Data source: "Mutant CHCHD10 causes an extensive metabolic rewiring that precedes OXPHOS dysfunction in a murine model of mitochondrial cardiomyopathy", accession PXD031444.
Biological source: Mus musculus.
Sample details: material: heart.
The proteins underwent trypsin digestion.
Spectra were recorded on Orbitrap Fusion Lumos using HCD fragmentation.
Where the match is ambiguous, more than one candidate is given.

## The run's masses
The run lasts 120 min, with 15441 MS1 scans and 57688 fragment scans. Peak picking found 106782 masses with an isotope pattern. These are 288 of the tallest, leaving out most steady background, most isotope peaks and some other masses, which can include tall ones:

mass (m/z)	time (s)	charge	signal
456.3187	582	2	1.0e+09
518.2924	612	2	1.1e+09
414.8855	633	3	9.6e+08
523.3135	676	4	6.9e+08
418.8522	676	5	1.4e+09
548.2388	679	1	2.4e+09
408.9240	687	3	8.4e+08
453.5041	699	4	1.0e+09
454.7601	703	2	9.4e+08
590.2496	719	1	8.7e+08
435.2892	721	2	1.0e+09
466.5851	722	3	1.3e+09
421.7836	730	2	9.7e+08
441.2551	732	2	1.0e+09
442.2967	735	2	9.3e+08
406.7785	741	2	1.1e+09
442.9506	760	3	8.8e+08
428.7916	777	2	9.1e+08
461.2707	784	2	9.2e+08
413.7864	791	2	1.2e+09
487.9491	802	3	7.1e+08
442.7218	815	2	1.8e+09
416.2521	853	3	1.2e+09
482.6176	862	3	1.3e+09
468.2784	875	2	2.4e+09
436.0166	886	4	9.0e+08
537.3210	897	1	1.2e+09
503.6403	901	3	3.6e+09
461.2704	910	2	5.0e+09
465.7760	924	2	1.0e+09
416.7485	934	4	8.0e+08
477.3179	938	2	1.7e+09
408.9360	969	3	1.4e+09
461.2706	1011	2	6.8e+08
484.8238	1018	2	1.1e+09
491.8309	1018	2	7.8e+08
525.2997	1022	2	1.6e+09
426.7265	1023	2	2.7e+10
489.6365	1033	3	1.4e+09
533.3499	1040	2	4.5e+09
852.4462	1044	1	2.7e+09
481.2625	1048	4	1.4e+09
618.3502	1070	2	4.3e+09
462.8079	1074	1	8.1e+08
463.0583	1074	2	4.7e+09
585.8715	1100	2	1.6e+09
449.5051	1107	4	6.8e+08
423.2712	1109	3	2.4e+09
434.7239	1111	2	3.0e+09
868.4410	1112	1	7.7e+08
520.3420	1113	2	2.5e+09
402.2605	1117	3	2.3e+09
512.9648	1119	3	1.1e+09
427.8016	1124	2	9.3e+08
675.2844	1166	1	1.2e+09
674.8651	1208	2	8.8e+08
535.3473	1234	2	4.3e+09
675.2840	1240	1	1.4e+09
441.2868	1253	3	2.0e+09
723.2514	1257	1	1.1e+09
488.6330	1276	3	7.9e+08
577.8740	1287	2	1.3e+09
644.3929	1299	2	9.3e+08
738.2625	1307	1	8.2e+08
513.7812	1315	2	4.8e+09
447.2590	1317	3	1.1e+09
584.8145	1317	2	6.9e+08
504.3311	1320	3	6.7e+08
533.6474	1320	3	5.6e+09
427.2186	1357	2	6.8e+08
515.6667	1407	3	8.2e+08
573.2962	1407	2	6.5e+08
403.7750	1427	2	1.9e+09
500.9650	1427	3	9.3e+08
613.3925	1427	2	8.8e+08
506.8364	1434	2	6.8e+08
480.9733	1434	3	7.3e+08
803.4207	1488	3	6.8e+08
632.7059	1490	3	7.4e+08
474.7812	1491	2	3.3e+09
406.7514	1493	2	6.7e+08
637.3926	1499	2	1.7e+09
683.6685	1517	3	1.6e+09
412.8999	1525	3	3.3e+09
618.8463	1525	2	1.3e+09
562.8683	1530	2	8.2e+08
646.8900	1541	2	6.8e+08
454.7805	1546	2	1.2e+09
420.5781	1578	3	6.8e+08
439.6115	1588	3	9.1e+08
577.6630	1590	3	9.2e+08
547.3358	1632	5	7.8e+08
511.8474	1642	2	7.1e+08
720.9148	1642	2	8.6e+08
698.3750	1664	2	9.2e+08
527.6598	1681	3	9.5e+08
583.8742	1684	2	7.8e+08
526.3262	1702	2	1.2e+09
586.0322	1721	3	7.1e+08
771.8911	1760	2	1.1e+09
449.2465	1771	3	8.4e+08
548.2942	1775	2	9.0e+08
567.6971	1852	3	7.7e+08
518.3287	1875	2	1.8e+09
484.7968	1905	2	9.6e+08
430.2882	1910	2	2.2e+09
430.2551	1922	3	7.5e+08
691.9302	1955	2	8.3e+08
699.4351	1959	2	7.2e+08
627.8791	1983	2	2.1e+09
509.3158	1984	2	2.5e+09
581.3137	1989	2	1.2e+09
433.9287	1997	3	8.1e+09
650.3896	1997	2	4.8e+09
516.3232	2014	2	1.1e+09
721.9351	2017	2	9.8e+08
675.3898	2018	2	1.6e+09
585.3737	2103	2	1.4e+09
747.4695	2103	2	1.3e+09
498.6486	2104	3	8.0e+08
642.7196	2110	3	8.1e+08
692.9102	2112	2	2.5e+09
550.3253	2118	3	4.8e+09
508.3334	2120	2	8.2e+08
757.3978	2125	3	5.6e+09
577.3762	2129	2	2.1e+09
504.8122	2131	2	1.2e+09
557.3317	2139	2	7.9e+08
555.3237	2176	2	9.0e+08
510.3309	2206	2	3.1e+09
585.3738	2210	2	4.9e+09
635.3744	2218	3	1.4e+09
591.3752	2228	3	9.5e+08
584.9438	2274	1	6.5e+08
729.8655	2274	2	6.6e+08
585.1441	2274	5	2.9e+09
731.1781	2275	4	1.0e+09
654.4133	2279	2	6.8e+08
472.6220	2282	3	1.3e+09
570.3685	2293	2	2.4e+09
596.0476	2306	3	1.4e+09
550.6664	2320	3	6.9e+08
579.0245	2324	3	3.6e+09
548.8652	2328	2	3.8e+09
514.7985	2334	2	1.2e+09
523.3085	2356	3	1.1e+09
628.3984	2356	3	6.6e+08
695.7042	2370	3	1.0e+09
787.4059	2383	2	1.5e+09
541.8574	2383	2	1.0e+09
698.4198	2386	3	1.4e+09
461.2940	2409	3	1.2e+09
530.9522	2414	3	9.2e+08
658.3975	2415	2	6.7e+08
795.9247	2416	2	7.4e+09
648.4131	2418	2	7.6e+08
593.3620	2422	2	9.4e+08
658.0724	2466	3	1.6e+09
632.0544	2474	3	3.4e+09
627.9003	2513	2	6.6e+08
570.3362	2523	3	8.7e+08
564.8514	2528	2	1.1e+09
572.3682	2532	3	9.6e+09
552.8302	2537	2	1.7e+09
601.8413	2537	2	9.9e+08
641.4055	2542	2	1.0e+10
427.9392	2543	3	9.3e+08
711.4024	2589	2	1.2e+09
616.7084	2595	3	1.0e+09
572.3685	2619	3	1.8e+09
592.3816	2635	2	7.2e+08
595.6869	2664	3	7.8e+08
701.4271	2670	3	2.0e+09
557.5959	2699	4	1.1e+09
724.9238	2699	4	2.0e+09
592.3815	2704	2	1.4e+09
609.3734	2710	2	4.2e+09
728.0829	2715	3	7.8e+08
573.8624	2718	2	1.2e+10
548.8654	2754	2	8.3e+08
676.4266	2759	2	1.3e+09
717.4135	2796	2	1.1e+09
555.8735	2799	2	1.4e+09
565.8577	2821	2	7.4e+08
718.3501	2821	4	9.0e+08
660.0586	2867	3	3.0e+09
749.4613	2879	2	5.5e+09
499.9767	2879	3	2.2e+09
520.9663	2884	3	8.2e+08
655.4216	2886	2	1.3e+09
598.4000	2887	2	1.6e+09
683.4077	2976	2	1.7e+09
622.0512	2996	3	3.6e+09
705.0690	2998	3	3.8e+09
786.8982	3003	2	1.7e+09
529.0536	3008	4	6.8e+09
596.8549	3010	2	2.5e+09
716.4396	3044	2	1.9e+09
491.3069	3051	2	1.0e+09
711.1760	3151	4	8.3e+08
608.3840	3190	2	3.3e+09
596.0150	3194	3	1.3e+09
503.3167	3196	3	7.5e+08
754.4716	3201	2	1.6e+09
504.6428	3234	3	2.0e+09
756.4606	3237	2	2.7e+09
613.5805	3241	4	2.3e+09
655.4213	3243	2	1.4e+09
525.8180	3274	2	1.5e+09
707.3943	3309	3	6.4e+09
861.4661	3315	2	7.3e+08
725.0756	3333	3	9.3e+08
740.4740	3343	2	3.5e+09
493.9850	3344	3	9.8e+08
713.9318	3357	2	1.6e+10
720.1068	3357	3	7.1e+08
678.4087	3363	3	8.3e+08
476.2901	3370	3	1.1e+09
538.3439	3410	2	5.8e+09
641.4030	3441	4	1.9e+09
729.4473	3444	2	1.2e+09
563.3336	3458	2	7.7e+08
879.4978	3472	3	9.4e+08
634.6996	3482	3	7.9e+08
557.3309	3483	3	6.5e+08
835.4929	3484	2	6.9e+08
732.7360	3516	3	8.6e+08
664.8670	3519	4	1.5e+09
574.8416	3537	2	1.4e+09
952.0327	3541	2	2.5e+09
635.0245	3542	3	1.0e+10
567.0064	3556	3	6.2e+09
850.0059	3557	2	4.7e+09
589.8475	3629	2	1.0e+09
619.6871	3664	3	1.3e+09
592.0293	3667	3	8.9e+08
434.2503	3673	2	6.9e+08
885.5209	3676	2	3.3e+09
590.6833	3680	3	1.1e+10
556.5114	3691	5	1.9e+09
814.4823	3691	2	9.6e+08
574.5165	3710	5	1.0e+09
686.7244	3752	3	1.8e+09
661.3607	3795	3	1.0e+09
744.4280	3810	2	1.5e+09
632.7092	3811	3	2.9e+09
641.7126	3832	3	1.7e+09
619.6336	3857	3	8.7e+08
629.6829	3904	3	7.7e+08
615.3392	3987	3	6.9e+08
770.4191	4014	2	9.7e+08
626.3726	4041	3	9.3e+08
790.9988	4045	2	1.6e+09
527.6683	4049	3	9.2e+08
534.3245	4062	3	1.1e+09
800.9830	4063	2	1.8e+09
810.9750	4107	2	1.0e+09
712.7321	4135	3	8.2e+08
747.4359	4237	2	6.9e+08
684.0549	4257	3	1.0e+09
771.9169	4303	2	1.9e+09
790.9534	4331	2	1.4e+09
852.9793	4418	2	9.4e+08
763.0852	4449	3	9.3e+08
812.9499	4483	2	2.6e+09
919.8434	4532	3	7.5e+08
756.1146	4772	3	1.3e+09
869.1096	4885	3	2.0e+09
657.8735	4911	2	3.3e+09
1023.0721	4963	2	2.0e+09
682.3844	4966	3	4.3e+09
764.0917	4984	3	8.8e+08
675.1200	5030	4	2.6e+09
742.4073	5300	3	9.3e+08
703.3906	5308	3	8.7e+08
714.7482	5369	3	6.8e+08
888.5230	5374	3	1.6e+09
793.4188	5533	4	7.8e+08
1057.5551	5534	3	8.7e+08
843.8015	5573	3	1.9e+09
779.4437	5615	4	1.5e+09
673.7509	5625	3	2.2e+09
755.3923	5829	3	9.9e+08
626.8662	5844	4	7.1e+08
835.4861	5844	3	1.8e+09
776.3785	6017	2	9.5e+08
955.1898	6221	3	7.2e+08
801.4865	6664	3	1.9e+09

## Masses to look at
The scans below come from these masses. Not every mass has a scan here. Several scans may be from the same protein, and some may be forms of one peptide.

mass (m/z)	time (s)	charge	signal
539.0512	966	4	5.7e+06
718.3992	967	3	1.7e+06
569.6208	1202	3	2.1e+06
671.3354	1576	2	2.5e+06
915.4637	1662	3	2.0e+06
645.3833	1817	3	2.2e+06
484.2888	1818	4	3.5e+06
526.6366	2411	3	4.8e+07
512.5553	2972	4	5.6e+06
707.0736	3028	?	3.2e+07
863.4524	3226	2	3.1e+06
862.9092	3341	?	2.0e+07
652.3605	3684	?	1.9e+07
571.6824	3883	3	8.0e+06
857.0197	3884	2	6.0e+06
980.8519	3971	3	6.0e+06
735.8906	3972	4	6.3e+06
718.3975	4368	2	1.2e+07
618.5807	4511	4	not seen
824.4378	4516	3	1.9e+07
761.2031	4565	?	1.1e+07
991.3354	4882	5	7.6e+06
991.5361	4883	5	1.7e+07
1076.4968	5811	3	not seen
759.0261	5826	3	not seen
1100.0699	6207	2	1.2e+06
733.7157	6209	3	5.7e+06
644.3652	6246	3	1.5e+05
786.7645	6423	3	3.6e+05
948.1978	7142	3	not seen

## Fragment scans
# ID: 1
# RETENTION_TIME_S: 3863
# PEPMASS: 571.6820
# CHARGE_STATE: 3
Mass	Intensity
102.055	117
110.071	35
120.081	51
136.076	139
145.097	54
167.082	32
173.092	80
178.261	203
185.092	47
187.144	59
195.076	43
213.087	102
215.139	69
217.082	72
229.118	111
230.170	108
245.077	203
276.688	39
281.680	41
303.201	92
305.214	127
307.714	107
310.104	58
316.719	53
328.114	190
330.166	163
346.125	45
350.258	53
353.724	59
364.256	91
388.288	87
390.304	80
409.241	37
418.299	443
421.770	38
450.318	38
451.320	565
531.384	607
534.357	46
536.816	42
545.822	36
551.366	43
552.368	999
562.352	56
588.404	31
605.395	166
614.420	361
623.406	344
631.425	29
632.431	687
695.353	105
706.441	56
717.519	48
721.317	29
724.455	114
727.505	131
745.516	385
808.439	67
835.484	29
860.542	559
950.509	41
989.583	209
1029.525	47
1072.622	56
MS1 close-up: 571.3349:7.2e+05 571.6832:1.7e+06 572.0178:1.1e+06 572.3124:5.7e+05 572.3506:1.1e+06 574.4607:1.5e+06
Fragment matches: immonium E = 102.055, internal TA-CO = 145.097, internal TA = 173.092, internal IT-CO = 187.144, internal IT = 215.139, internal DE-CO = 217.082, internal LD = 229.118, internal DE = 245.077, y2²⁺ = 276.688, y3-H2O²⁺ = 303.201, intact tag = 305.214, internal DET-H2O = 328.114, internal TLD = 330.166, internal DET = 346.125, y4-H2O²⁺ = 353.724, a1 = 390.304, b1 = 418.299, y1 = 451.320, b2 = 531.384, y2-H2O = 534.357, y2 = 552.368, y3-H2O = 605.395, b3-H2O = 614.420, y3 = 623.406, b3 = 632.431, y4-H2O = 706.441, a4 = 717.519, y4 = 724.455, b4-H2O = 727.505, b4 = 745.516, y5-H2O = 835.484, b5 = 860.542, y6-H2O = 950.509, b6 = 989.583, b7-H2O = 1072.622
Peptide: [TMTpro]-IITLDETATK[TMTpro]
Conf.: 99%
From: Spectrin alpha chain, erythrocytic 1 (Spta1, P08032)

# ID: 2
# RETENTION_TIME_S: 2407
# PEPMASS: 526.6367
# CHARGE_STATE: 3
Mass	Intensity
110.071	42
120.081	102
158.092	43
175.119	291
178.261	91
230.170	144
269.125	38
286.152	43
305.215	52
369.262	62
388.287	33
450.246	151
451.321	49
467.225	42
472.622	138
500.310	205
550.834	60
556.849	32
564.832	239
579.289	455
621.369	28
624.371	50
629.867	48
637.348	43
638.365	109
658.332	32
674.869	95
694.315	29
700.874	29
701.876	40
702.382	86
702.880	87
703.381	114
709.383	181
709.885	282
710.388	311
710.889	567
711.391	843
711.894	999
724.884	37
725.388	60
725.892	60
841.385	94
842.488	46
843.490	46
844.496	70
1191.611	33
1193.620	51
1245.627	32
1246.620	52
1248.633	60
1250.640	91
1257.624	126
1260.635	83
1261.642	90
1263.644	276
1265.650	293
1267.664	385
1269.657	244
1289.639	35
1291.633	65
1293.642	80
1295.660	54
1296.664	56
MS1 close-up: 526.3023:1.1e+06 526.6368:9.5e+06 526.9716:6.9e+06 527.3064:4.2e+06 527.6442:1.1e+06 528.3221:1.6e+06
Fragment matches: immonium F = 120.081, y1-NH3 = 158.092, y1 = 175.119, y2-NH3 = 286.152, intact tag = 305.215, b1²⁺ = 369.262, y3 = 450.246, b3²⁺ = 500.310, b4²⁺ = 564.832, y4 = 579.289, b5²⁺ = 638.365, y5 = 694.315, y6 = 841.385
Peptide: [TMTpro]-K[TMTpro]FDEFQR
Conf.: 99%
From: Spectrin alpha chain, erythrocytic 1 (Spta1, P08032)

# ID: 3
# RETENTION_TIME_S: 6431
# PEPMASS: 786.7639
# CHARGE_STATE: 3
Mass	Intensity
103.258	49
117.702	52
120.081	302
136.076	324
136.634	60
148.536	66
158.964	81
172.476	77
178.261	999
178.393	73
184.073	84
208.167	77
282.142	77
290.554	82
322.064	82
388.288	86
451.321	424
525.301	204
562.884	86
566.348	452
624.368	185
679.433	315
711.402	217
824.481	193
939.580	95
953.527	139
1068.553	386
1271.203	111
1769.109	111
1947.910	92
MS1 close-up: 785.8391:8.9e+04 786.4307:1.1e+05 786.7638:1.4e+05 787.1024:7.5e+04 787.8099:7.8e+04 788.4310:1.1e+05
Fragment matches: immonium F = 120.081, immonium Y = 136.076, y1 = 451.321, b2 = 525.301, y2 = 566.348, b3 = 624.368, y3 = 679.433, b4 = 711.402, b5 = 824.481, y5 = 939.580, b6 = 953.527, b7 = 1068.553
Peptide: [TMTpro]-GYVSLEDYTSFLIDK[TMTpro]
Conf.: 99%
From: Spectrin alpha chain, erythrocytic 1 (Spta1, P08032)

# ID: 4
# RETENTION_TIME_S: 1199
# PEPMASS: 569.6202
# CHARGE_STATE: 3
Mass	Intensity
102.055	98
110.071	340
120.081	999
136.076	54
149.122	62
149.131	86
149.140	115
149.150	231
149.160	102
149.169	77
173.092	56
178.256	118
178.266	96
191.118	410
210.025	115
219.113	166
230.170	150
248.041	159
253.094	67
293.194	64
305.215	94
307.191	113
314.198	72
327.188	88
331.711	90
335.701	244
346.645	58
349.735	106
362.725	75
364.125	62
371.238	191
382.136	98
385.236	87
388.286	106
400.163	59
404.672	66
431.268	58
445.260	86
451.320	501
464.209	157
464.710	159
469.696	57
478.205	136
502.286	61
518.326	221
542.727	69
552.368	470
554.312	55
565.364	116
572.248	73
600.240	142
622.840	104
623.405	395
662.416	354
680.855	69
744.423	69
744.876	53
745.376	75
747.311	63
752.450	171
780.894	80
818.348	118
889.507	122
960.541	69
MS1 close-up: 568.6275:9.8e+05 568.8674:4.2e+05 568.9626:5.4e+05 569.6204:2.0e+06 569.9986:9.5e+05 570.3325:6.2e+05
Fragment matches: immonium E = 102.055, immonium H = 110.071, immonium F = 120.081, internal AT = 173.092, a2 = 191.118, b2 = 219.113, internal DH = 253.094, intact tag = 305.215, internal EDH-H2O = 364.125, internal EDH = 382.136, internal DHF = 400.163, y5²⁺ = 445.260, y1 = 451.320, b8²⁺ = 478.205, b9²⁺ = 542.727, y2 = 552.368, y7²⁺ = 554.312, a5 = 572.248, b5 = 600.240, y8²⁺ = 622.840, y3 = 623.405, y10²⁺ = 744.876, y10²⁺ 13C = 745.376, b6 = 747.311, y4 = 752.450, b7 = 818.348, y5 = 889.507, y6 = 960.541
Peptide: FAEDHFAHEATK[TMTpro]
Conf.: 99%
From: Spectrin alpha chain, erythrocytic 1 (Spta1, P08032)

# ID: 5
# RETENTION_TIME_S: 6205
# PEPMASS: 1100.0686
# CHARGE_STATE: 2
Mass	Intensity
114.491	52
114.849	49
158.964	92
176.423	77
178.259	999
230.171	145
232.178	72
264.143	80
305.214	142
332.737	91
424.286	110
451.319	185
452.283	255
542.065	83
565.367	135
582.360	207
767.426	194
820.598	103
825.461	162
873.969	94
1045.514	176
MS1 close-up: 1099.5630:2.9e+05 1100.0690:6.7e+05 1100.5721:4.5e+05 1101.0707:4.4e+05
Fragment matches: intact tag = 305.214, a1 = 424.286, y1 = 451.319, b1 = 452.283, b2 = 565.367, y2 = 582.360, b4 = 767.426, y4 = 825.461, b6 = 1045.514
Peptide: [TMTpro]-FLSDYDELSGWMK[TMTpro]
Conf.: 99%
From: Spectrin alpha chain, erythrocytic 1 (Spta1, P08032)

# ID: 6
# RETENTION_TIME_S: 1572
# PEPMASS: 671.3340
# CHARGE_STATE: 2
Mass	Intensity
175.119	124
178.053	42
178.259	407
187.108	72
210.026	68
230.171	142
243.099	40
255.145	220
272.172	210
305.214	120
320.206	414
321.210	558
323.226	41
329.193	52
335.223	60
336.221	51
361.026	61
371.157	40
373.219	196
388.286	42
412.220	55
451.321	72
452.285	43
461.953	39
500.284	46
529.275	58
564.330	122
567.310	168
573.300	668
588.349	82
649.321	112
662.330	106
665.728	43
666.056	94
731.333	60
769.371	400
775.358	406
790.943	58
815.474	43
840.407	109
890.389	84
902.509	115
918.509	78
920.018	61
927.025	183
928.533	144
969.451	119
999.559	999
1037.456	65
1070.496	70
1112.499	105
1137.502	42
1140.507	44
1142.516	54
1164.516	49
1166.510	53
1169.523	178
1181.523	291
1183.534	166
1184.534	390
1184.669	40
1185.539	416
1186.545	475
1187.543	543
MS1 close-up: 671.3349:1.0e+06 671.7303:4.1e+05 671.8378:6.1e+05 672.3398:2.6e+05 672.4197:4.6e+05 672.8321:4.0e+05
Fragment matches: y1 = 175.119, y2-NH3 = 255.145, y2 = 272.172, intact tag = 305.214, y3 = 373.219, b1 = 452.285, b2 = 567.310, y5 = 573.300, precursor-H2O²⁺ = 662.330, b4 = 769.371, y7 = 775.358, b5 = 840.407, y8 = 890.389, b6 = 969.451, b7 = 1070.496
Peptide: [TMTpro]-FDSDAETPR
Conf.: 99%
From: H-2 class I histocompatibility antigen, Q10 alpha chain (H2-Q10, P01898)

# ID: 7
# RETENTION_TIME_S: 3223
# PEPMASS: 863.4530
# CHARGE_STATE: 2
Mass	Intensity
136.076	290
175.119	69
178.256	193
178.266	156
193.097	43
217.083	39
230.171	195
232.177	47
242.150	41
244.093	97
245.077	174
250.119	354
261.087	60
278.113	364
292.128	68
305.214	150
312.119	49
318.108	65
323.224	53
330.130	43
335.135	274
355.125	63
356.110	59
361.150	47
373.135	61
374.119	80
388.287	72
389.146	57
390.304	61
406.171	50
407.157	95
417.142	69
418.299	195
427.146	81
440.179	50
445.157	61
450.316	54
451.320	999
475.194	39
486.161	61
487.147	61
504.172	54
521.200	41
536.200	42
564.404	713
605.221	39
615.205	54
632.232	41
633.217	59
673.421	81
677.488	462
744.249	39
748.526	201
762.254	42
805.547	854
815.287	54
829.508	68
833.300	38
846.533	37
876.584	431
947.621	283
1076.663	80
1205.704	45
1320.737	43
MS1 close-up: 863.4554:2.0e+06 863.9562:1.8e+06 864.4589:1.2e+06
Fragment matches: immonium Y = 136.076, internal DE-CO = 217.083, internal GAL = 242.150, internal GAD = 244.093, internal DE = 245.077, a2 = 250.119, b2-NH3 = 261.087, b2 = 278.113, internal YGA = 292.128, intact tag = 305.214, internal EEA-H2O = 312.119, b3-NH3 = 318.108, internal EEA = 330.130, b3 = 335.135, internal DEE-H2O = 356.110, internal GADE = 373.135, internal DEE = 374.119, b4-NH3 = 389.146, b4 = 406.171, internal YGAD = 407.157, internal ADEE = 445.157, y1 = 451.320, b5-NH3 = 504.172, b5 = 521.200, y2 = 564.404, b6-H2O = 632.232, b6-NH3 = 633.217, y3 = 677.488, y4 = 748.526, b7-NH3 = 762.254, y5 = 805.547, b8-NH3 = 833.300, y6 = 876.584, y7 = 947.621, y8 = 1076.663, y9 = 1205.704, y10 = 1320.737
Peptide: NYGADEEAAGALLK[TMTpro]
Conf.: 99%
From: Spectrin alpha chain, erythrocytic 1 (Spta1, P08032)

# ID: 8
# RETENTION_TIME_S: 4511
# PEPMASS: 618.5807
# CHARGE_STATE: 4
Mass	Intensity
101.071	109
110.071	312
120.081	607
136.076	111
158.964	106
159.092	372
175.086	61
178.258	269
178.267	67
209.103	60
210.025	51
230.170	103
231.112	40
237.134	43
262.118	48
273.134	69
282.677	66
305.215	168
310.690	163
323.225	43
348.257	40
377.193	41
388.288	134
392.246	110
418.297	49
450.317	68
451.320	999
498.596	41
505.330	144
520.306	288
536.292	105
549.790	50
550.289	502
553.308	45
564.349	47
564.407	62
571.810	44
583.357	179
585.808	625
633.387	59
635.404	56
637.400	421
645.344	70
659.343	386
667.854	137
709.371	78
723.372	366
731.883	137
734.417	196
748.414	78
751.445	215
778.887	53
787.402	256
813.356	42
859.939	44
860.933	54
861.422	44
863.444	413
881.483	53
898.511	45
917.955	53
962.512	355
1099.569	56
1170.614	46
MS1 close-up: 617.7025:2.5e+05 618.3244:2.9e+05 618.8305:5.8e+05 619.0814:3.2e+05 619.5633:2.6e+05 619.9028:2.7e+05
Fragment matches: immonium Q = 101.071, immonium H = 110.071, immonium F = 120.081, immonium W = 159.092, internal HA = 209.103, internal VH = 237.134, internal FN = 262.118, intact tag = 305.215, y2-NH3²⁺ = 310.690, b1 = 392.246, y1 = 451.320, b2 = 520.306, b7²⁺ = 550.289, b8²⁺ = 585.808, b3 = 633.387, y2 = 637.400, b9²⁺ = 659.343, b10²⁺ = 723.372, y3-NH3 = 734.417, b4 = 748.414, y3 = 751.445, b11-NH3²⁺ = 778.887, b11²⁺ = 787.402, b12²⁺ = 860.933, b5 = 863.444, y4-NH3 = 881.483, y4 = 898.511, b13²⁺ = 917.955, b6 = 962.512, b7 = 1099.569, b8 = 1170.614
Peptide: [TMTpro]-SQLDDVHAFQQFNWK[TMTpro]
Conf.: 99%
From: Spectrin alpha chain, erythrocytic 1 (Spta1, P08032)

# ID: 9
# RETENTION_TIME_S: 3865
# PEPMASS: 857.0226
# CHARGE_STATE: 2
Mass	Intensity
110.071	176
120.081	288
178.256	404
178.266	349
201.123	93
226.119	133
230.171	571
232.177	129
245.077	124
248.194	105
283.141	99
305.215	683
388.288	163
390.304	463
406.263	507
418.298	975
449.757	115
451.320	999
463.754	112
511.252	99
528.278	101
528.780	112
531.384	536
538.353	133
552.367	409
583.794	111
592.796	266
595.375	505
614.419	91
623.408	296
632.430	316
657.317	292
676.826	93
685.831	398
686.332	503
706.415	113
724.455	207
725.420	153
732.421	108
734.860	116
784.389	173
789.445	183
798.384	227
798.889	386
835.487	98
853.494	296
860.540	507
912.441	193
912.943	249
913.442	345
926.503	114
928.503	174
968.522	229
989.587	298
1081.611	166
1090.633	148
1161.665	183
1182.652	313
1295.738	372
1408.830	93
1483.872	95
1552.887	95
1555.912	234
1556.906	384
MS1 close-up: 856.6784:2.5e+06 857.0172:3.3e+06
The same neutral mass as scan 1, in a different charge state and at about the same time. The peaks in common include scan 1's b2, b3, b5, b6, y1, y2, y3 and y4.
Fragment matches: internal DE = 245.077, intact tag = 305.215, a1 = 390.304, b1 = 418.298, y1 = 451.320, b2 = 531.384, y2 = 552.367, b3-H2O = 614.419, y3 = 623.408, b3 = 632.430, y4 = 724.455, y5-H2O = 835.487, y5 = 853.494, b5 = 860.540, y6 = 968.522, b6 = 989.587, y7 = 1081.611, b7 = 1090.633, b8 = 1161.665, y8 = 1182.652, y9 = 1295.738
Peptide: [TMTpro]-IITLDETATK[TMTpro]
Conf.: 99%
From: Spectrin alpha chain, erythrocytic 1 (Spta1, P08032)
Apparently also in the isolation window: [TMTpro]-TPGATGHEEEGPQLDVEDLNTGFEGSK[TMTpro] (4+, m/z 856.43): y2 = 538.353, y3 = 595.375, b5 = 732.421, b6 = 789.445, b7 = 926.503, y6 = 928.503

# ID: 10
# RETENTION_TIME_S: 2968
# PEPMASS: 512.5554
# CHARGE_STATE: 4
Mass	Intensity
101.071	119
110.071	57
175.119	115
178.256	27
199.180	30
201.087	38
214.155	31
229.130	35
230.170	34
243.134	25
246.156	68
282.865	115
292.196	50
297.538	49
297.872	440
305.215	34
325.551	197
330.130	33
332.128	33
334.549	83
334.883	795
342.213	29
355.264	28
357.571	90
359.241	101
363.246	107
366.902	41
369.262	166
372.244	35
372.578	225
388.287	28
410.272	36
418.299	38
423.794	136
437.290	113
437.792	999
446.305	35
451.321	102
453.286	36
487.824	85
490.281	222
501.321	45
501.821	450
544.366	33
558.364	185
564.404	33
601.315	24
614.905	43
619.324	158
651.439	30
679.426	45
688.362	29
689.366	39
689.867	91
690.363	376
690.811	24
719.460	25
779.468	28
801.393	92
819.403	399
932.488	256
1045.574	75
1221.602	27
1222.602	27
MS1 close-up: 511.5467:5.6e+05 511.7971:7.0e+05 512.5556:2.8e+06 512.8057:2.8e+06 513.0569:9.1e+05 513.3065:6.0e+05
Fragment matches: immonium Q = 101.071, immonium H = 110.071, y1 = 175.119, internal EA = 201.087, y2-NH3 = 229.130, internal LE = 243.134, y2 = 246.156, b2³⁺ = 292.196, intact tag = 305.215, internal EAE = 330.130, internal AEM = 332.128, b3³⁺ = 334.883, y3-NH3 = 342.213, y3 = 359.241, b1²⁺ = 369.262, b4³⁺ = 372.578, b5³⁺ = 410.272, b2²⁺ = 437.792, b6³⁺ = 453.286, y4 = 490.281, b3²⁺ = 501.821, b4²⁺ = 558.364, y5-H2O = 601.315, b5²⁺ = 614.905, y5 = 619.324, b6²⁺ = 679.426, y6 = 690.363, b8²⁺ = 779.468, y7-H2O = 801.393, y7 = 819.403, y8 = 932.488, y9 = 1045.574
Peptide: [TMTpro]-K[TMTpro]HQLLEAEMLAR
Conf.: 99%
From: Spectrin alpha chain, erythrocytic 1 (Spta1, P08032)

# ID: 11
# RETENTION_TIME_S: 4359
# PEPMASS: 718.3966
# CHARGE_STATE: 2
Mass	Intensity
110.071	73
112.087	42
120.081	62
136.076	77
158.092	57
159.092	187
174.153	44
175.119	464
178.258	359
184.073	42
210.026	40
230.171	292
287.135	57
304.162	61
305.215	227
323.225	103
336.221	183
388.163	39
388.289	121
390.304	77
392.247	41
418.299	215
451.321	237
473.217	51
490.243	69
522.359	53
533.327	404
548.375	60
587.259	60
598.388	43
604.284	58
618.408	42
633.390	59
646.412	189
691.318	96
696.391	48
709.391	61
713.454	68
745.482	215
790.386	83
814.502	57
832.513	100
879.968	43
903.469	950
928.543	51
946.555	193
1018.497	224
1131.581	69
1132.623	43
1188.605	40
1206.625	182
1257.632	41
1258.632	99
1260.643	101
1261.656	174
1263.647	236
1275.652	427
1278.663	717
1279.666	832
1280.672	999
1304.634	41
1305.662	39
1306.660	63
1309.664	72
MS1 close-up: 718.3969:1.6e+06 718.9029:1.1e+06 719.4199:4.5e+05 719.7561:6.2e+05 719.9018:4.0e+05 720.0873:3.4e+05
Fragment matches: immonium R-NH3 = 112.087, y1-NH3 = 158.092, immonium W = 159.092, y1 = 175.119, y2-NH3 = 287.135, y2 = 304.162, intact tag = 305.215, internal SNW = 388.163, a1 = 390.304, b1 = 418.299, y3-NH3 = 473.217, y3 = 490.243, b2 = 533.327, y4-NH3 = 587.259, y4 = 604.284, b3 = 646.412, y5 = 691.318, precursor-H2O²⁺ = 709.391, b4 = 745.482, y6 = 790.386, b5-H2O = 814.502, b5 = 832.513, y7 = 903.469, b6-H2O = 928.543, b6 = 946.555, y8 = 1018.497
Peptide: [TMTpro]-LDLVSNWER
Conf.: 99%
From: Spectrin alpha chain, erythrocytic 1 (Spta1, P08032)

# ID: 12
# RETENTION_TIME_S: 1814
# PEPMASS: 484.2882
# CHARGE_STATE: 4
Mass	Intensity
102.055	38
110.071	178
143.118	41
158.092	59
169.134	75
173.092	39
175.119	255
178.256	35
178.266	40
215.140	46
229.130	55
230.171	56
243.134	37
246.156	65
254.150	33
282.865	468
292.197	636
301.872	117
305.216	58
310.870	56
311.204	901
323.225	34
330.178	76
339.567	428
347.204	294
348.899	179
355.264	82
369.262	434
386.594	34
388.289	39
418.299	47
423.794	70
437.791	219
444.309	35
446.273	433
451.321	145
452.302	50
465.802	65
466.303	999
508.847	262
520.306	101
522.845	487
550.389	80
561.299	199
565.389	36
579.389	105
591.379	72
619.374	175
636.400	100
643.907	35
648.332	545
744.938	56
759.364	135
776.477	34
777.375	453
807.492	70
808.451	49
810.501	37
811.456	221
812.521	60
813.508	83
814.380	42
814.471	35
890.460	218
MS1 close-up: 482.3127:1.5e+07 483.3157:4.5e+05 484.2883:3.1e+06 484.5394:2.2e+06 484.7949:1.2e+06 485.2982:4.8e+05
Fragment matches: immonium E = 102.055, immonium H = 110.071, y1-NH3 = 158.092, internal TA = 173.092, y1 = 175.119, internal LE-CO = 215.140, y2-NH3 = 229.130, internal LE = 243.134, y2 = 246.156, b2³⁺ = 292.197, intact tag = 305.216, b3³⁺ = 311.204, y3-NH3 = 330.178, y3 = 347.204, b4³⁺ = 348.899, b1²⁺ = 369.262, b5³⁺ = 386.594, b2²⁺ = 437.791, y4 = 446.273, b3²⁺ = 466.303, b4²⁺ = 522.845, y5 = 561.299, b5²⁺ = 579.389, b6²⁺ = 643.907, y6 = 648.332, b8²⁺ = 744.938, y7-H2O = 759.364, y7 = 777.375, y8 = 890.460
Peptide: [TMTpro]-K[TMTpro]HGLLESDVTAR
Conf.: 99%
From: Spectrin alpha chain, erythrocytic 1 (Spta1, P08032)

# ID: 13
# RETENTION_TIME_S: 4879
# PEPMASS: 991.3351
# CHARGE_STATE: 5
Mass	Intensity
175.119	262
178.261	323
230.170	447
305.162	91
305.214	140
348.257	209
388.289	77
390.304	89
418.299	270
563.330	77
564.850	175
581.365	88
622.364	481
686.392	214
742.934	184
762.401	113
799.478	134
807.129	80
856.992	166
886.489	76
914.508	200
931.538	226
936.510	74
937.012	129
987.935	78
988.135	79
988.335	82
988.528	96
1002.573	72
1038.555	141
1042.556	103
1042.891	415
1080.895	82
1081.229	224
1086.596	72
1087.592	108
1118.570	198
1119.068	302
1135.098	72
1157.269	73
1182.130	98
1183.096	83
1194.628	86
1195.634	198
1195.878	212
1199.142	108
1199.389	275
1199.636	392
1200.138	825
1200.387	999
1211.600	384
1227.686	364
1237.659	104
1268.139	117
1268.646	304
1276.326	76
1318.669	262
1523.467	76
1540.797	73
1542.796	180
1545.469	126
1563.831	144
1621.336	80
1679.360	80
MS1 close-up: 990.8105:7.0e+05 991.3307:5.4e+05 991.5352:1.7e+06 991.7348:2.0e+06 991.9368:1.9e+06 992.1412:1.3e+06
Fragment matches: y1 = 175.119, y2-NH3 = 305.162, intact tag = 305.214, a1 = 390.304, b1 = 418.299, y5 = 563.330, b4²⁺ = 564.850, b2 = 581.365, b5²⁺ = 622.364, b6²⁺ = 686.392, b7²⁺ = 742.934, b8²⁺ = 799.478, b9²⁺ = 856.992, b10²⁺ = 914.508, y9 = 931.538, y18²⁺ = 936.510, y18²⁺ 13C = 937.012, precursor-NH3⁵⁺ = 987.935, precursor-NH3⁵⁺ 13C = 988.135, precursor-NH3⁵⁺ 13C2 = 988.335, precursor-NH3⁵⁺ 13C3 = 988.528, y10 = 1002.573, y20²⁺ = 1038.555, y27³⁺ = 1042.556, y28³⁺ = 1080.895, y28³⁺ 13C = 1081.229, y21²⁺ = 1118.570, y21²⁺ 13C = 1119.068, y22²⁺ = 1183.096, y31³⁺ = 1194.628, y23²⁺ = 1211.600, y12 = 1227.686, y24²⁺ = 1268.139, y24²⁺ 13C = 1268.646, y25²⁺ = 1318.669
Peptide: [TMTpro]-LYK[TMTpro]DDQLLDDGK[TMTpro]TLGEC[Carbamidomethyl]GFTSQTARPQAPATVGLAFR
Conf.: 99%
From: Elongin-B (Elob, P62869)

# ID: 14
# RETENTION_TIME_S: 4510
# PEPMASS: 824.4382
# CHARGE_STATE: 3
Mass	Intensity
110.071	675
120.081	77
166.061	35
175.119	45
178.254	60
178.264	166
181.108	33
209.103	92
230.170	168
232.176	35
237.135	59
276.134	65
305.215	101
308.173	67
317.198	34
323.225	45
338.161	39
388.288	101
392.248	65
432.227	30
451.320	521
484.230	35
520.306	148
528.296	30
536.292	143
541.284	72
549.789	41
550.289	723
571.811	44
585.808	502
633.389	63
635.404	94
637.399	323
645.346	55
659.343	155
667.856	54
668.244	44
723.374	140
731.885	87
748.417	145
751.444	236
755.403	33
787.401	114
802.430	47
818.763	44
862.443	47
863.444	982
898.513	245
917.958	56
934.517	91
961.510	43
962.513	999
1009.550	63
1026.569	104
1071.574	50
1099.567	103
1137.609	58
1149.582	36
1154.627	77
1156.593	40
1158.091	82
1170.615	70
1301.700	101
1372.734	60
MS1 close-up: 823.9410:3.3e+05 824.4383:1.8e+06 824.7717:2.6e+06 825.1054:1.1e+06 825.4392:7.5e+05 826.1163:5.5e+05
Same neutral mass as scan 8, at another charge and at about the same time. Shared peaks include that scan's b9²⁺, b10²⁺, b11²⁺, b13²⁺, y1, y2, y3 and y4.
Fragment matches: immonium H = 110.071, immonium F = 120.081, internal HA-CO = 181.108, internal HA = 209.103, internal VH = 237.135, internal FQ = 276.134, intact tag = 305.215, internal VHA = 308.173, b1 = 392.248, y1 = 451.320, internal HAFQ = 484.230, b2 = 520.306, b7-H2O²⁺ = 541.284, b7²⁺ = 550.289, b8²⁺ = 585.808, b3 = 633.389, y2 = 637.399, b9²⁺ = 659.343, b10²⁺ = 723.374, b4 = 748.417, y3 = 751.444, y9²⁺ = 755.403, b11²⁺ = 787.401, precursor-NH3³⁺ = 818.763, y11²⁺ = 862.443, b5 = 863.444, y4 = 898.513, b13²⁺ = 917.958, a6 = 934.517, b6 = 962.513, y5-NH3 = 1009.550, y5 = 1026.569, a7 = 1071.574, b7 = 1099.567, y6-NH3 = 1137.609, y6 = 1154.627, b8 = 1170.615, y7 = 1301.700, y8 = 1372.734
Peptide: [TMTpro]-SQLDDVHAFQQFNWK[TMTpro]
Conf.: 99%
From: Spectrin alpha chain, erythrocytic 1 (Spta1, P08032)

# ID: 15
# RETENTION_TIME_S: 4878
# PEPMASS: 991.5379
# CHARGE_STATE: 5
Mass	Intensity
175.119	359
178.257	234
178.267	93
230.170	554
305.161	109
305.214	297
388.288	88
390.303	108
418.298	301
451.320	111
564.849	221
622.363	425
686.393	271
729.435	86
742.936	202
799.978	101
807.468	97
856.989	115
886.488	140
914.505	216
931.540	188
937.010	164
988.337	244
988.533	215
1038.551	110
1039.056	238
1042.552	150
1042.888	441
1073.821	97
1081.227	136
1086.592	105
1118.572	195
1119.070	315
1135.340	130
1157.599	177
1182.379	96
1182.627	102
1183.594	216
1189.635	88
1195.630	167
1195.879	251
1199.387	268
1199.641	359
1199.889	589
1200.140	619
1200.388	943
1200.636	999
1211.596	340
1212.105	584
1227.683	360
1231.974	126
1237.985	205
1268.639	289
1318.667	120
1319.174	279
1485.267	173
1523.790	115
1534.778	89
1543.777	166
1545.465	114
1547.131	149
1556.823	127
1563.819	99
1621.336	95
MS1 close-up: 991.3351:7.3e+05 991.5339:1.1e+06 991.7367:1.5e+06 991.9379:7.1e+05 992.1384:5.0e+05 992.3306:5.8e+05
Fragment matches: y1 = 175.119, y2-NH3 = 305.161, intact tag = 305.214, a1 = 390.303, b1 = 418.298, b4²⁺ = 564.849, b5²⁺ = 622.363, b6²⁺ = 686.393, b7²⁺ = 742.936, b9²⁺ = 856.989, b10²⁺ = 914.505, y9 = 931.540, y20²⁺ = 1038.551, y20²⁺ 13C = 1039.056, y27³⁺ = 1042.552, y27³⁺ 13C = 1042.888, y21²⁺ = 1118.572, y21²⁺ 13C = 1119.070, y23²⁺ = 1211.596, y23²⁺ 13C = 1212.105, y12 = 1227.683, y25²⁺ = 1318.667, y25²⁺ 13C = 1319.174
Peptide: [TMTpro]-LYK[TMTpro]DDQLLDDGK[TMTpro]TLGEC[Carbamidomethyl]GFTSQTARPQAPATVGLAFR selected as M+1
Conf.: 55%
Close rivals: [TMTpro]-LYK[TMTpro]DDQLLDDGK[TMTpro]TLGEC[Carbamidomethyl]GFTSQ[Deamidated]TARPQAPATVGLAFR - 30%
From: Elongin-B (Elob, P62869)

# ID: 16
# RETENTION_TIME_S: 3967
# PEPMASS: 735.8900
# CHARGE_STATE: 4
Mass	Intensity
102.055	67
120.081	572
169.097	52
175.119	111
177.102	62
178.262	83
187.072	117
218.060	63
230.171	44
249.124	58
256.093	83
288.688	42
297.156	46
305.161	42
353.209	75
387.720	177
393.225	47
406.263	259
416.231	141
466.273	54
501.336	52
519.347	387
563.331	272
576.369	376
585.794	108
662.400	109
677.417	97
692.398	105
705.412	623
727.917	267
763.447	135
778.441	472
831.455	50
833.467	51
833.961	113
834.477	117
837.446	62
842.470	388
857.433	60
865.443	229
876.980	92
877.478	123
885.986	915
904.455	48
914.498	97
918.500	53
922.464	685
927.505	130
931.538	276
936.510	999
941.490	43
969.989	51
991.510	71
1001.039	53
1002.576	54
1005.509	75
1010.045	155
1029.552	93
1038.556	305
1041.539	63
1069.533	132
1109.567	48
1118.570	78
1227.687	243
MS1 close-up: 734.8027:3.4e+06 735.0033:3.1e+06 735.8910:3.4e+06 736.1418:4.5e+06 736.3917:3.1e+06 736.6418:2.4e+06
Relative to scan 13, the neutral mass is about 2012.11 Da lighter. Recurring here: that scan's y1, y5, y9, y10, y12, y18²⁺, y20²⁺ and y21²⁺.
Fragment matches: immonium E = 102.055, immonium F = 120.081, internal AP = 169.097, y1 = 175.119, internal GE = 187.072, internal C[Carbamidomethyl]G = 218.060, internal FT = 249.124, internal PQA = 297.156, y2-NH3 = 305.161, y3 = 393.225, b1 = 406.263, y9²⁺ = 466.273, b2-H2O = 501.336, b2 = 519.347, y5 = 563.331, b3 = 576.369, y6 = 662.400, a4 = 677.417, y13²⁺ = 692.398, b4 = 705.412, y14²⁺ = 727.917, y7 = 763.447, y15²⁺ = 778.441, y16-H2O²⁺ = 833.467, y16-NH3²⁺ = 833.961, y8 = 834.477, a5 = 837.446, y16²⁺ = 842.470, b13²⁺ = 857.433, b5 = 865.443, y17-H2O²⁺ = 876.980, y17-NH3²⁺ = 877.478, y17²⁺ = 885.986, b6-H2O = 904.455, b6 = 922.464, y18-H2O²⁺ = 927.505, y9 = 931.538, y18²⁺ = 936.510, b15²⁺ = 969.989, y19-H2O²⁺ = 1001.039, y10 = 1002.576, b16²⁺ = 1005.509, y19²⁺ = 1010.045, y20-H2O²⁺ = 1029.552, y20²⁺ = 1038.556, a7 = 1041.539, b7 = 1069.533, y21-H2O²⁺ = 1109.567, y21²⁺ = 1118.570, y12 = 1227.687
Peptide: [TMTpro]-TLGEC[Carbamidomethyl]GFTSQTARPQAPATVGLAFR
Conf.: 99%
From: Elongin-B (Elob, P62869)

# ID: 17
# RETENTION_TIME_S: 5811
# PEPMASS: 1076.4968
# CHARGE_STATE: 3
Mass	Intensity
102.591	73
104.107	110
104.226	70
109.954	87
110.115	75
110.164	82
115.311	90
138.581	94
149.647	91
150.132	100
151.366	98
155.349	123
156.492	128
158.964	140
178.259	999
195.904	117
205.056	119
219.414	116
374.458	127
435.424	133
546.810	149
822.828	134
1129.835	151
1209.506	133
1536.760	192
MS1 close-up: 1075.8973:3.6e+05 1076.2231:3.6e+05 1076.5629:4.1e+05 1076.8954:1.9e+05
Fragment matches: nothing assigned
Peptide: none found

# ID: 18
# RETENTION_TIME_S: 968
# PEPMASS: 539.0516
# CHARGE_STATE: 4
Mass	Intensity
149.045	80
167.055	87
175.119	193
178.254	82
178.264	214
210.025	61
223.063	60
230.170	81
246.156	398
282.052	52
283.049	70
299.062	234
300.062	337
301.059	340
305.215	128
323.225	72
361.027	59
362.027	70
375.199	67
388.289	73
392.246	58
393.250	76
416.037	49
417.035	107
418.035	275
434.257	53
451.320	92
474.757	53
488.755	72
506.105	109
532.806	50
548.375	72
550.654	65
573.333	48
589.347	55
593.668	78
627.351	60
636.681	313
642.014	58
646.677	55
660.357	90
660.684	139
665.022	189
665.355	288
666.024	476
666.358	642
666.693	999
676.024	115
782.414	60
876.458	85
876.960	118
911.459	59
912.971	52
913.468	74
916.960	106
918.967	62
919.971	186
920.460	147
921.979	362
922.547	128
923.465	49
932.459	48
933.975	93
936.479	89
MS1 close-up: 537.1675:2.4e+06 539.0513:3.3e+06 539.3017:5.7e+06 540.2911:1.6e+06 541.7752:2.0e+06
Fragment matches: y1 = 175.119, y2 = 246.156, intact tag = 305.215, y3 = 375.199, b1 = 434.257, b5²⁺ = 488.755, y6²⁺ = 532.806, b8³⁺ = 550.654, b2-NH3 = 573.333, y7²⁺ = 589.347, b9³⁺ = 593.668, b10³⁺ = 636.681, b11³⁺ = 660.357, y10²⁺ = 782.414
Peptide: [TMTpro]-EREQELQK[TMTpro]EEAR
Conf.: 99%
From: Spectrin alpha chain, erythrocytic 1 (Spta1, P08032)

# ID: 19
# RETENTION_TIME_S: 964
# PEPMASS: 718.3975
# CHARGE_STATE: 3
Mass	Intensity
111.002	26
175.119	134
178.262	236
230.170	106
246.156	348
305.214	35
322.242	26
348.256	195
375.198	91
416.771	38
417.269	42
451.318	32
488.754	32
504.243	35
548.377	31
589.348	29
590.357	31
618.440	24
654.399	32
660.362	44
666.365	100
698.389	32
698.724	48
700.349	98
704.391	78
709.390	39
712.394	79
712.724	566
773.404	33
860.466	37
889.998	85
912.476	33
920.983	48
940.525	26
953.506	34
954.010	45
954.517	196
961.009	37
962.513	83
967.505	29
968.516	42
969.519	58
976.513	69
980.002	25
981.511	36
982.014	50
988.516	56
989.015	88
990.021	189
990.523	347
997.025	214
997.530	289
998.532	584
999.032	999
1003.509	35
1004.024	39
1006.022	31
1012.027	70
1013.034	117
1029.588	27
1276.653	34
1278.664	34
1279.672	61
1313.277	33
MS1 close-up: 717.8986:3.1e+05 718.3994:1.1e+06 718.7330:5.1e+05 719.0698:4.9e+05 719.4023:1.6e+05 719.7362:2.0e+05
Same neutral mass as scan 18, at another charge and at about the same time. The peaks in common include scan 18's b5²⁺, y1, y2, y3 and y7²⁺.
Fragment matches: y1 = 175.119, y2 = 246.156, intact tag = 305.214, y3 = 375.198, b5²⁺ = 488.754, y4 = 504.243, y7²⁺ = 589.348, b2 = 590.357, y9-NH3²⁺ = 709.390, precursor-H2O³⁺ = 712.394, precursor-NH3³⁺ = 712.724, y10-H2O²⁺ = 773.404, y11²⁺ = 860.466, b9²⁺ = 889.998, b10²⁺ = 954.517, b5 = 976.513
Peptide: [TMTpro]-EREQELQK[TMTpro]EEAR
Conf.: 99%
From: Spectrin alpha chain, erythrocytic 1 (Spta1, P08032)

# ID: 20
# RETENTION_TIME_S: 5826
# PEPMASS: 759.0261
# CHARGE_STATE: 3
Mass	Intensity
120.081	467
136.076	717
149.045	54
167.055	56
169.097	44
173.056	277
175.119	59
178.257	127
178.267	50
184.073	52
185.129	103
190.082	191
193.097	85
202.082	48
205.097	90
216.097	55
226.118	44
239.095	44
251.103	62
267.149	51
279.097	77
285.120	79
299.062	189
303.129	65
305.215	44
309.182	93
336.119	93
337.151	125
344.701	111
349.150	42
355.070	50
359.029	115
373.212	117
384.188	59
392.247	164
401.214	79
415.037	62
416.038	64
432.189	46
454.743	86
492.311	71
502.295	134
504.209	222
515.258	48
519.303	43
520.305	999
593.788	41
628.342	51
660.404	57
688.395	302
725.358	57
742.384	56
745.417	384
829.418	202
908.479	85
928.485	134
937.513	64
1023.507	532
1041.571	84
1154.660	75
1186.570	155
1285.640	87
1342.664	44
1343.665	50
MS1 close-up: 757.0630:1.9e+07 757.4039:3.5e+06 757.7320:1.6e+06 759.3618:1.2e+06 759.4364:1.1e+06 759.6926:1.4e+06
Fragment matches: immonium F = 120.081, immonium Y = 136.076, internal PA = 169.097, y2-NH3 = 173.056, internal NS-H2O = 184.073, y2 = 190.082, internal NS = 202.082, internal GF = 205.097, internal TN = 216.097, internal QP = 226.118, internal YD-CO = 251.103, internal YD = 279.097, internal TNS-H2O = 285.120, internal TNS = 303.129, intact tag = 305.215, internal GYD = 336.119, y3 = 337.151, internal NSF = 349.150, b1 = 392.247, a2 = 492.311, b2-H2O = 502.295, internal PAGYD = 504.209, b2 = 520.305, a4 = 660.404, b4 = 688.395, b5 = 745.417, b6 = 908.479, b7 = 1023.507, b8 = 1186.570, b9 = 1285.640, b10 = 1342.664, b10 13C = 1343.665
Peptide: [TMTpro]-SQPAGYDYVGFTNSFFGN
Conf.: 99%
From: Spectrin alpha chain, erythrocytic 1 (Spta1, P08032)

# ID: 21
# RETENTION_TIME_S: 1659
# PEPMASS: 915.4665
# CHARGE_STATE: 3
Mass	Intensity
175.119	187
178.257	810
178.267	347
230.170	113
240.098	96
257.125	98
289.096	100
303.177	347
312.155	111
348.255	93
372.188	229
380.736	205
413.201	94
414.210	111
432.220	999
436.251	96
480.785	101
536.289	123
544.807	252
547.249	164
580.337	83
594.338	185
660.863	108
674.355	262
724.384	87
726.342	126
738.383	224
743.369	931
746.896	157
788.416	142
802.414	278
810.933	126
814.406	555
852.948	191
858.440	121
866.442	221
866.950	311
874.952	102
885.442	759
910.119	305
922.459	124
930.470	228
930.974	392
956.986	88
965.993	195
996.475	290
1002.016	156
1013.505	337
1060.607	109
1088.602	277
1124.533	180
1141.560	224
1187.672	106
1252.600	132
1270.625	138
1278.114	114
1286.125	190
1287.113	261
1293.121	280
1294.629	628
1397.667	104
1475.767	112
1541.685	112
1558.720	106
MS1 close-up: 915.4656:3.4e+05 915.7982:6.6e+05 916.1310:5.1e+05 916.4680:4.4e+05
Fragment matches: y1 = 175.119, internal QQ = 257.125, internal C[Carbamidomethyl]Q = 289.096, y3 = 303.177, internal PVD = 312.155, a1 = 348.255, y7²⁺ = 372.188, b4²⁺ = 380.736, y4-H2O = 414.210, y4 = 432.220, b5-NH3²⁺ = 436.251, b7-NH3²⁺ = 536.289, b7²⁺ = 544.807, y5 = 547.249, b8²⁺ = 594.338, b9²⁺ = 674.355, y7-NH3 = 726.342, b10²⁺ = 738.383, y7 = 743.369, b11²⁺ = 802.414, y8 = 814.406, b12²⁺ = 866.442, b12²⁺ 13C = 866.950, y9 = 885.442, b13²⁺ = 930.470, b13²⁺ 13C = 930.974, b14-H2O²⁺ = 956.986, b14²⁺ = 965.993, y10-NH3 = 996.475, y10 = 1013.505, a7 = 1060.607, b7 = 1088.602, y11-NH3 = 1124.533, y11 = 1141.560, b8 = 1187.672, y12-NH3 = 1252.600, y13 = 1397.667, b10 = 1475.767
Peptide: [TMTpro]-ALRDQAEVC[Carbamidomethyl]QQQQAAPVDEAGR
Conf.: 99%
From: Spectrin alpha chain, erythrocytic 1 (Spta1, P08032)

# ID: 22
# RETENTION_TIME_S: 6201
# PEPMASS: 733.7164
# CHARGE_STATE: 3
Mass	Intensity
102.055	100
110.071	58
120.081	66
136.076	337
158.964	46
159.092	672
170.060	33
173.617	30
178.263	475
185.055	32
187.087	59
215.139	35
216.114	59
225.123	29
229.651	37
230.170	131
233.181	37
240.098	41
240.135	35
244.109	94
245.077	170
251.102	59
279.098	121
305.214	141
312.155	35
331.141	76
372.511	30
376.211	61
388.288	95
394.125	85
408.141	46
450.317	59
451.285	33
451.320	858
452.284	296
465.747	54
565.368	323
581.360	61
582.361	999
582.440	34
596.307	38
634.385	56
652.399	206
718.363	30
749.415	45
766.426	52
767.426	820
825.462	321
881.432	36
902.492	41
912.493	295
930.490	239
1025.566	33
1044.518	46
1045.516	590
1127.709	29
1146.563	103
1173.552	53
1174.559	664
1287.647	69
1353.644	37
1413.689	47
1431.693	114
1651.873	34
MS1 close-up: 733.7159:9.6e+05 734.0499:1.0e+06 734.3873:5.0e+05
Same neutral mass as scan 5, at another charge and at about the same time. Shared peaks include that scan's b1, b2, b4, b6, y1, y2 and y4.
Fragment matches: immonium E = 102.055, immonium F = 120.081, immonium Y = 136.076, immonium W = 159.092, internal GW-CO = 216.114, internal GW = 244.109, internal DE = 245.077, internal DY-CO = 251.102, internal DY = 279.098, intact tag = 305.214, internal SGW = 331.141, y3-NH3²⁺ = 376.211, internal DYD = 394.125, internal YDE = 408.141, y1 = 451.320, b1 = 452.284, b2 = 565.368, y2 = 582.361, b3-H2O = 634.385, b3 = 652.399, b4-H2O = 749.415, b4 = 767.426, y4 = 825.462, a5 = 902.492, y5 = 912.493, b5 = 930.490, b6 = 1045.516, a7 = 1146.563, b7 = 1174.559, b8 = 1287.647, b10-H2O = 1413.689, b10 = 1431.693
Peptide: [TMTpro]-FLSDYDELSGWMK[TMTpro]
Conf.: 99%
From: Spectrin alpha chain, erythrocytic 1 (Spta1, P08032)

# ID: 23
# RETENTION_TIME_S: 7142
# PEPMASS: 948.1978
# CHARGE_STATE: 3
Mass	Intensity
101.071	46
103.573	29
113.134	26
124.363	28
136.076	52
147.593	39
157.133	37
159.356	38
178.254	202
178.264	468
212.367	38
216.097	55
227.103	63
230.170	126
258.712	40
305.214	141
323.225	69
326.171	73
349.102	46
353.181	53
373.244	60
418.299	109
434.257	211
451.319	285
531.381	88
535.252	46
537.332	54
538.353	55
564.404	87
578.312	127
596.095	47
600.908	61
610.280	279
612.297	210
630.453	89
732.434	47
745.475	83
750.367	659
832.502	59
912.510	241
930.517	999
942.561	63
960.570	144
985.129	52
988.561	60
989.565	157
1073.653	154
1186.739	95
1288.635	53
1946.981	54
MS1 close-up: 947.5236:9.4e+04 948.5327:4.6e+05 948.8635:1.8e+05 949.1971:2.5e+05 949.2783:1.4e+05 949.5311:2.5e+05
Fragment matches: immonium Q = 101.071, immonium Y = 136.076, intact tag = 305.214, b1 = 418.299, y1 = 451.319, b2 = 531.381, y2 = 564.404, b3 = 630.453, b4 = 745.475, b5 = 832.502, b6-H2O = 942.561, b6 = 960.570, b7 = 1073.653, b8 = 1186.739
Peptide: [TMTpro]-LLVDSQLLQQLYQDSDDLK[TMTpro]
Conf.: 99%
From: Spectrin alpha chain, erythrocytic 1 (Spta1, P08032)

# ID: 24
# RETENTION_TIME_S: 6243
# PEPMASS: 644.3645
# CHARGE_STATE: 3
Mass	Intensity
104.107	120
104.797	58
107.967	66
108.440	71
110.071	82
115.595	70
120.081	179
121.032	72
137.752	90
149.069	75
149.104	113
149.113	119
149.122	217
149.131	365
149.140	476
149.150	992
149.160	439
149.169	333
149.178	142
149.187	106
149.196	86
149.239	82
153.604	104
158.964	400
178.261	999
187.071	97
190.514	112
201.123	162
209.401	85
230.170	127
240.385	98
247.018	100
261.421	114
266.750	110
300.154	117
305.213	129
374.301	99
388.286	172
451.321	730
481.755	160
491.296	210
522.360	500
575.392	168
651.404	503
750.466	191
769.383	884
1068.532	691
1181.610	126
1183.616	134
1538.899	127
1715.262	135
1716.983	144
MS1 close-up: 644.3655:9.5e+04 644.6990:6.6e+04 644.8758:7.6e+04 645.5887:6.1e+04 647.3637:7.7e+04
Fragment matches: internal DIA = 300.154, intact tag = 305.213, y1 = 451.321, b1 = 491.296, y2 = 522.360, y3 = 651.404, y4 = 750.466, b3 = 769.383, b6 = 1068.532, b7 = 1181.610
Peptide: [TMTpro]-WYDIADLVEAK[TMTpro]
Conf.: 99%
From: Katanin p60 ATPase-containing subunit A1 (Katna1, Q9WV86)

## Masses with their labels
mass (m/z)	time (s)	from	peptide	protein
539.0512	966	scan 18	[TMTpro]-EREQELQK[TMTpro]EEAR	Spta1
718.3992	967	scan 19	[TMTpro]-EREQELQK[TMTpro]EEAR	Spta1
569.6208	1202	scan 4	FAEDHFAHEATK[TMTpro]	Spta1
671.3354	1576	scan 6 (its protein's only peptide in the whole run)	[TMTpro]-FDSDAETPR	H2-Q10 (rests on one peptide)
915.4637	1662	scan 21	[TMTpro]-ALRDQAEVC[Carbamidomethyl]QQQQAAPVDEAGR	Spta1
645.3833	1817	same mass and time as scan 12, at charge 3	[TMTpro]-K[TMTpro]HGLLESDVTAR	Spta1
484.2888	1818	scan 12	[TMTpro]-K[TMTpro]HGLLESDVTAR	Spta1
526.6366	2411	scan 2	[TMTpro]-K[TMTpro]FDEFQR	Spta1
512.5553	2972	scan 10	[TMTpro]-K[TMTpro]HQLLEAEMLAR	Spta1
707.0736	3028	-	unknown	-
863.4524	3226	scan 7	NYGADEEAAGALLK[TMTpro]	Spta1
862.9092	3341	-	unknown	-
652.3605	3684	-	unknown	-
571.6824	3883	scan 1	[TMTpro]-IITLDETATK[TMTpro]	Spta1
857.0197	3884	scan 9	[TMTpro]-IITLDETATK[TMTpro]	Spta1
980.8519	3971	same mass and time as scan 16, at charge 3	[TMTpro]-TLGEC[Carbamidomethyl]GFTSQTARPQAPATVGLAFR	Elob
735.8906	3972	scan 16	[TMTpro]-TLGEC[Carbamidomethyl]GFTSQTARPQAPATVGLAFR	Elob
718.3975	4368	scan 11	[TMTpro]-LDLVSNWER	Spta1
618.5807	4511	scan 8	[TMTpro]-SQLDDVHAFQQFNWK[TMTpro]	Spta1
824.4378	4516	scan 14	[TMTpro]-SQLDDVHAFQQFNWK[TMTpro]	Spta1
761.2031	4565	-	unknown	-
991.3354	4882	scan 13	[TMTpro]-LYK[TMTpro]DDQLLDDGK[TMTpro]TLGEC[Carbamidomethyl]GFTSQTARPQAPATVGLAFR	Elob
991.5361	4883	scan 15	[TMTpro]-LYK[TMTpro]DDQLLDDGK[TMTpro]TLGEC[Carbamidomethyl]GFTSQTARPQAPATVGLAFR selected as M+1 (modification uncertain)	Elob
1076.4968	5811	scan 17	unknown	-
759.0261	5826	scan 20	[TMTpro]-SQPAGYDYVGFTNSFFGN	Spta1
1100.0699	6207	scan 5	[TMTpro]-FLSDYDELSGWMK[TMTpro]	Spta1
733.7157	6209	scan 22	[TMTpro]-FLSDYDELSGWMK[TMTpro]	Spta1
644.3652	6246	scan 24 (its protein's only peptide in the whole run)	[TMTpro]-WYDIADLVEAK[TMTpro]	Katna1 (rests on one peptide)
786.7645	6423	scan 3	[TMTpro]-GYVSLEDYTSFLIDK[TMTpro]	Spta1
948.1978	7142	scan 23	[TMTpro]-LLVDSQLLQQLYQDSDDLK[TMTpro]	Spta1

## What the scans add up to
- Scans 1, 2, 3, 4, 5, 7, 8, 9, 10, 11, 12, 14, 18, 19, 20, 21, 22 and 23: 14 peptides of Spectrin alpha chain, erythrocytic 1 (Spta1, P08032). These scans cover residues 117-128, 344-352, 373-385, 530-539, 575-593, 726-737, 924-937, 955-976, 1117-1123, 1646-1657, 1918-1932, 2136-2147, 2328-2342 and 2398-2415 of its 2415 residues.
- Scans 13, 15 and 16: 2 peptides of Elongin-B (Elob, P62869). These scans cover residues 44-80 of its 118 residues.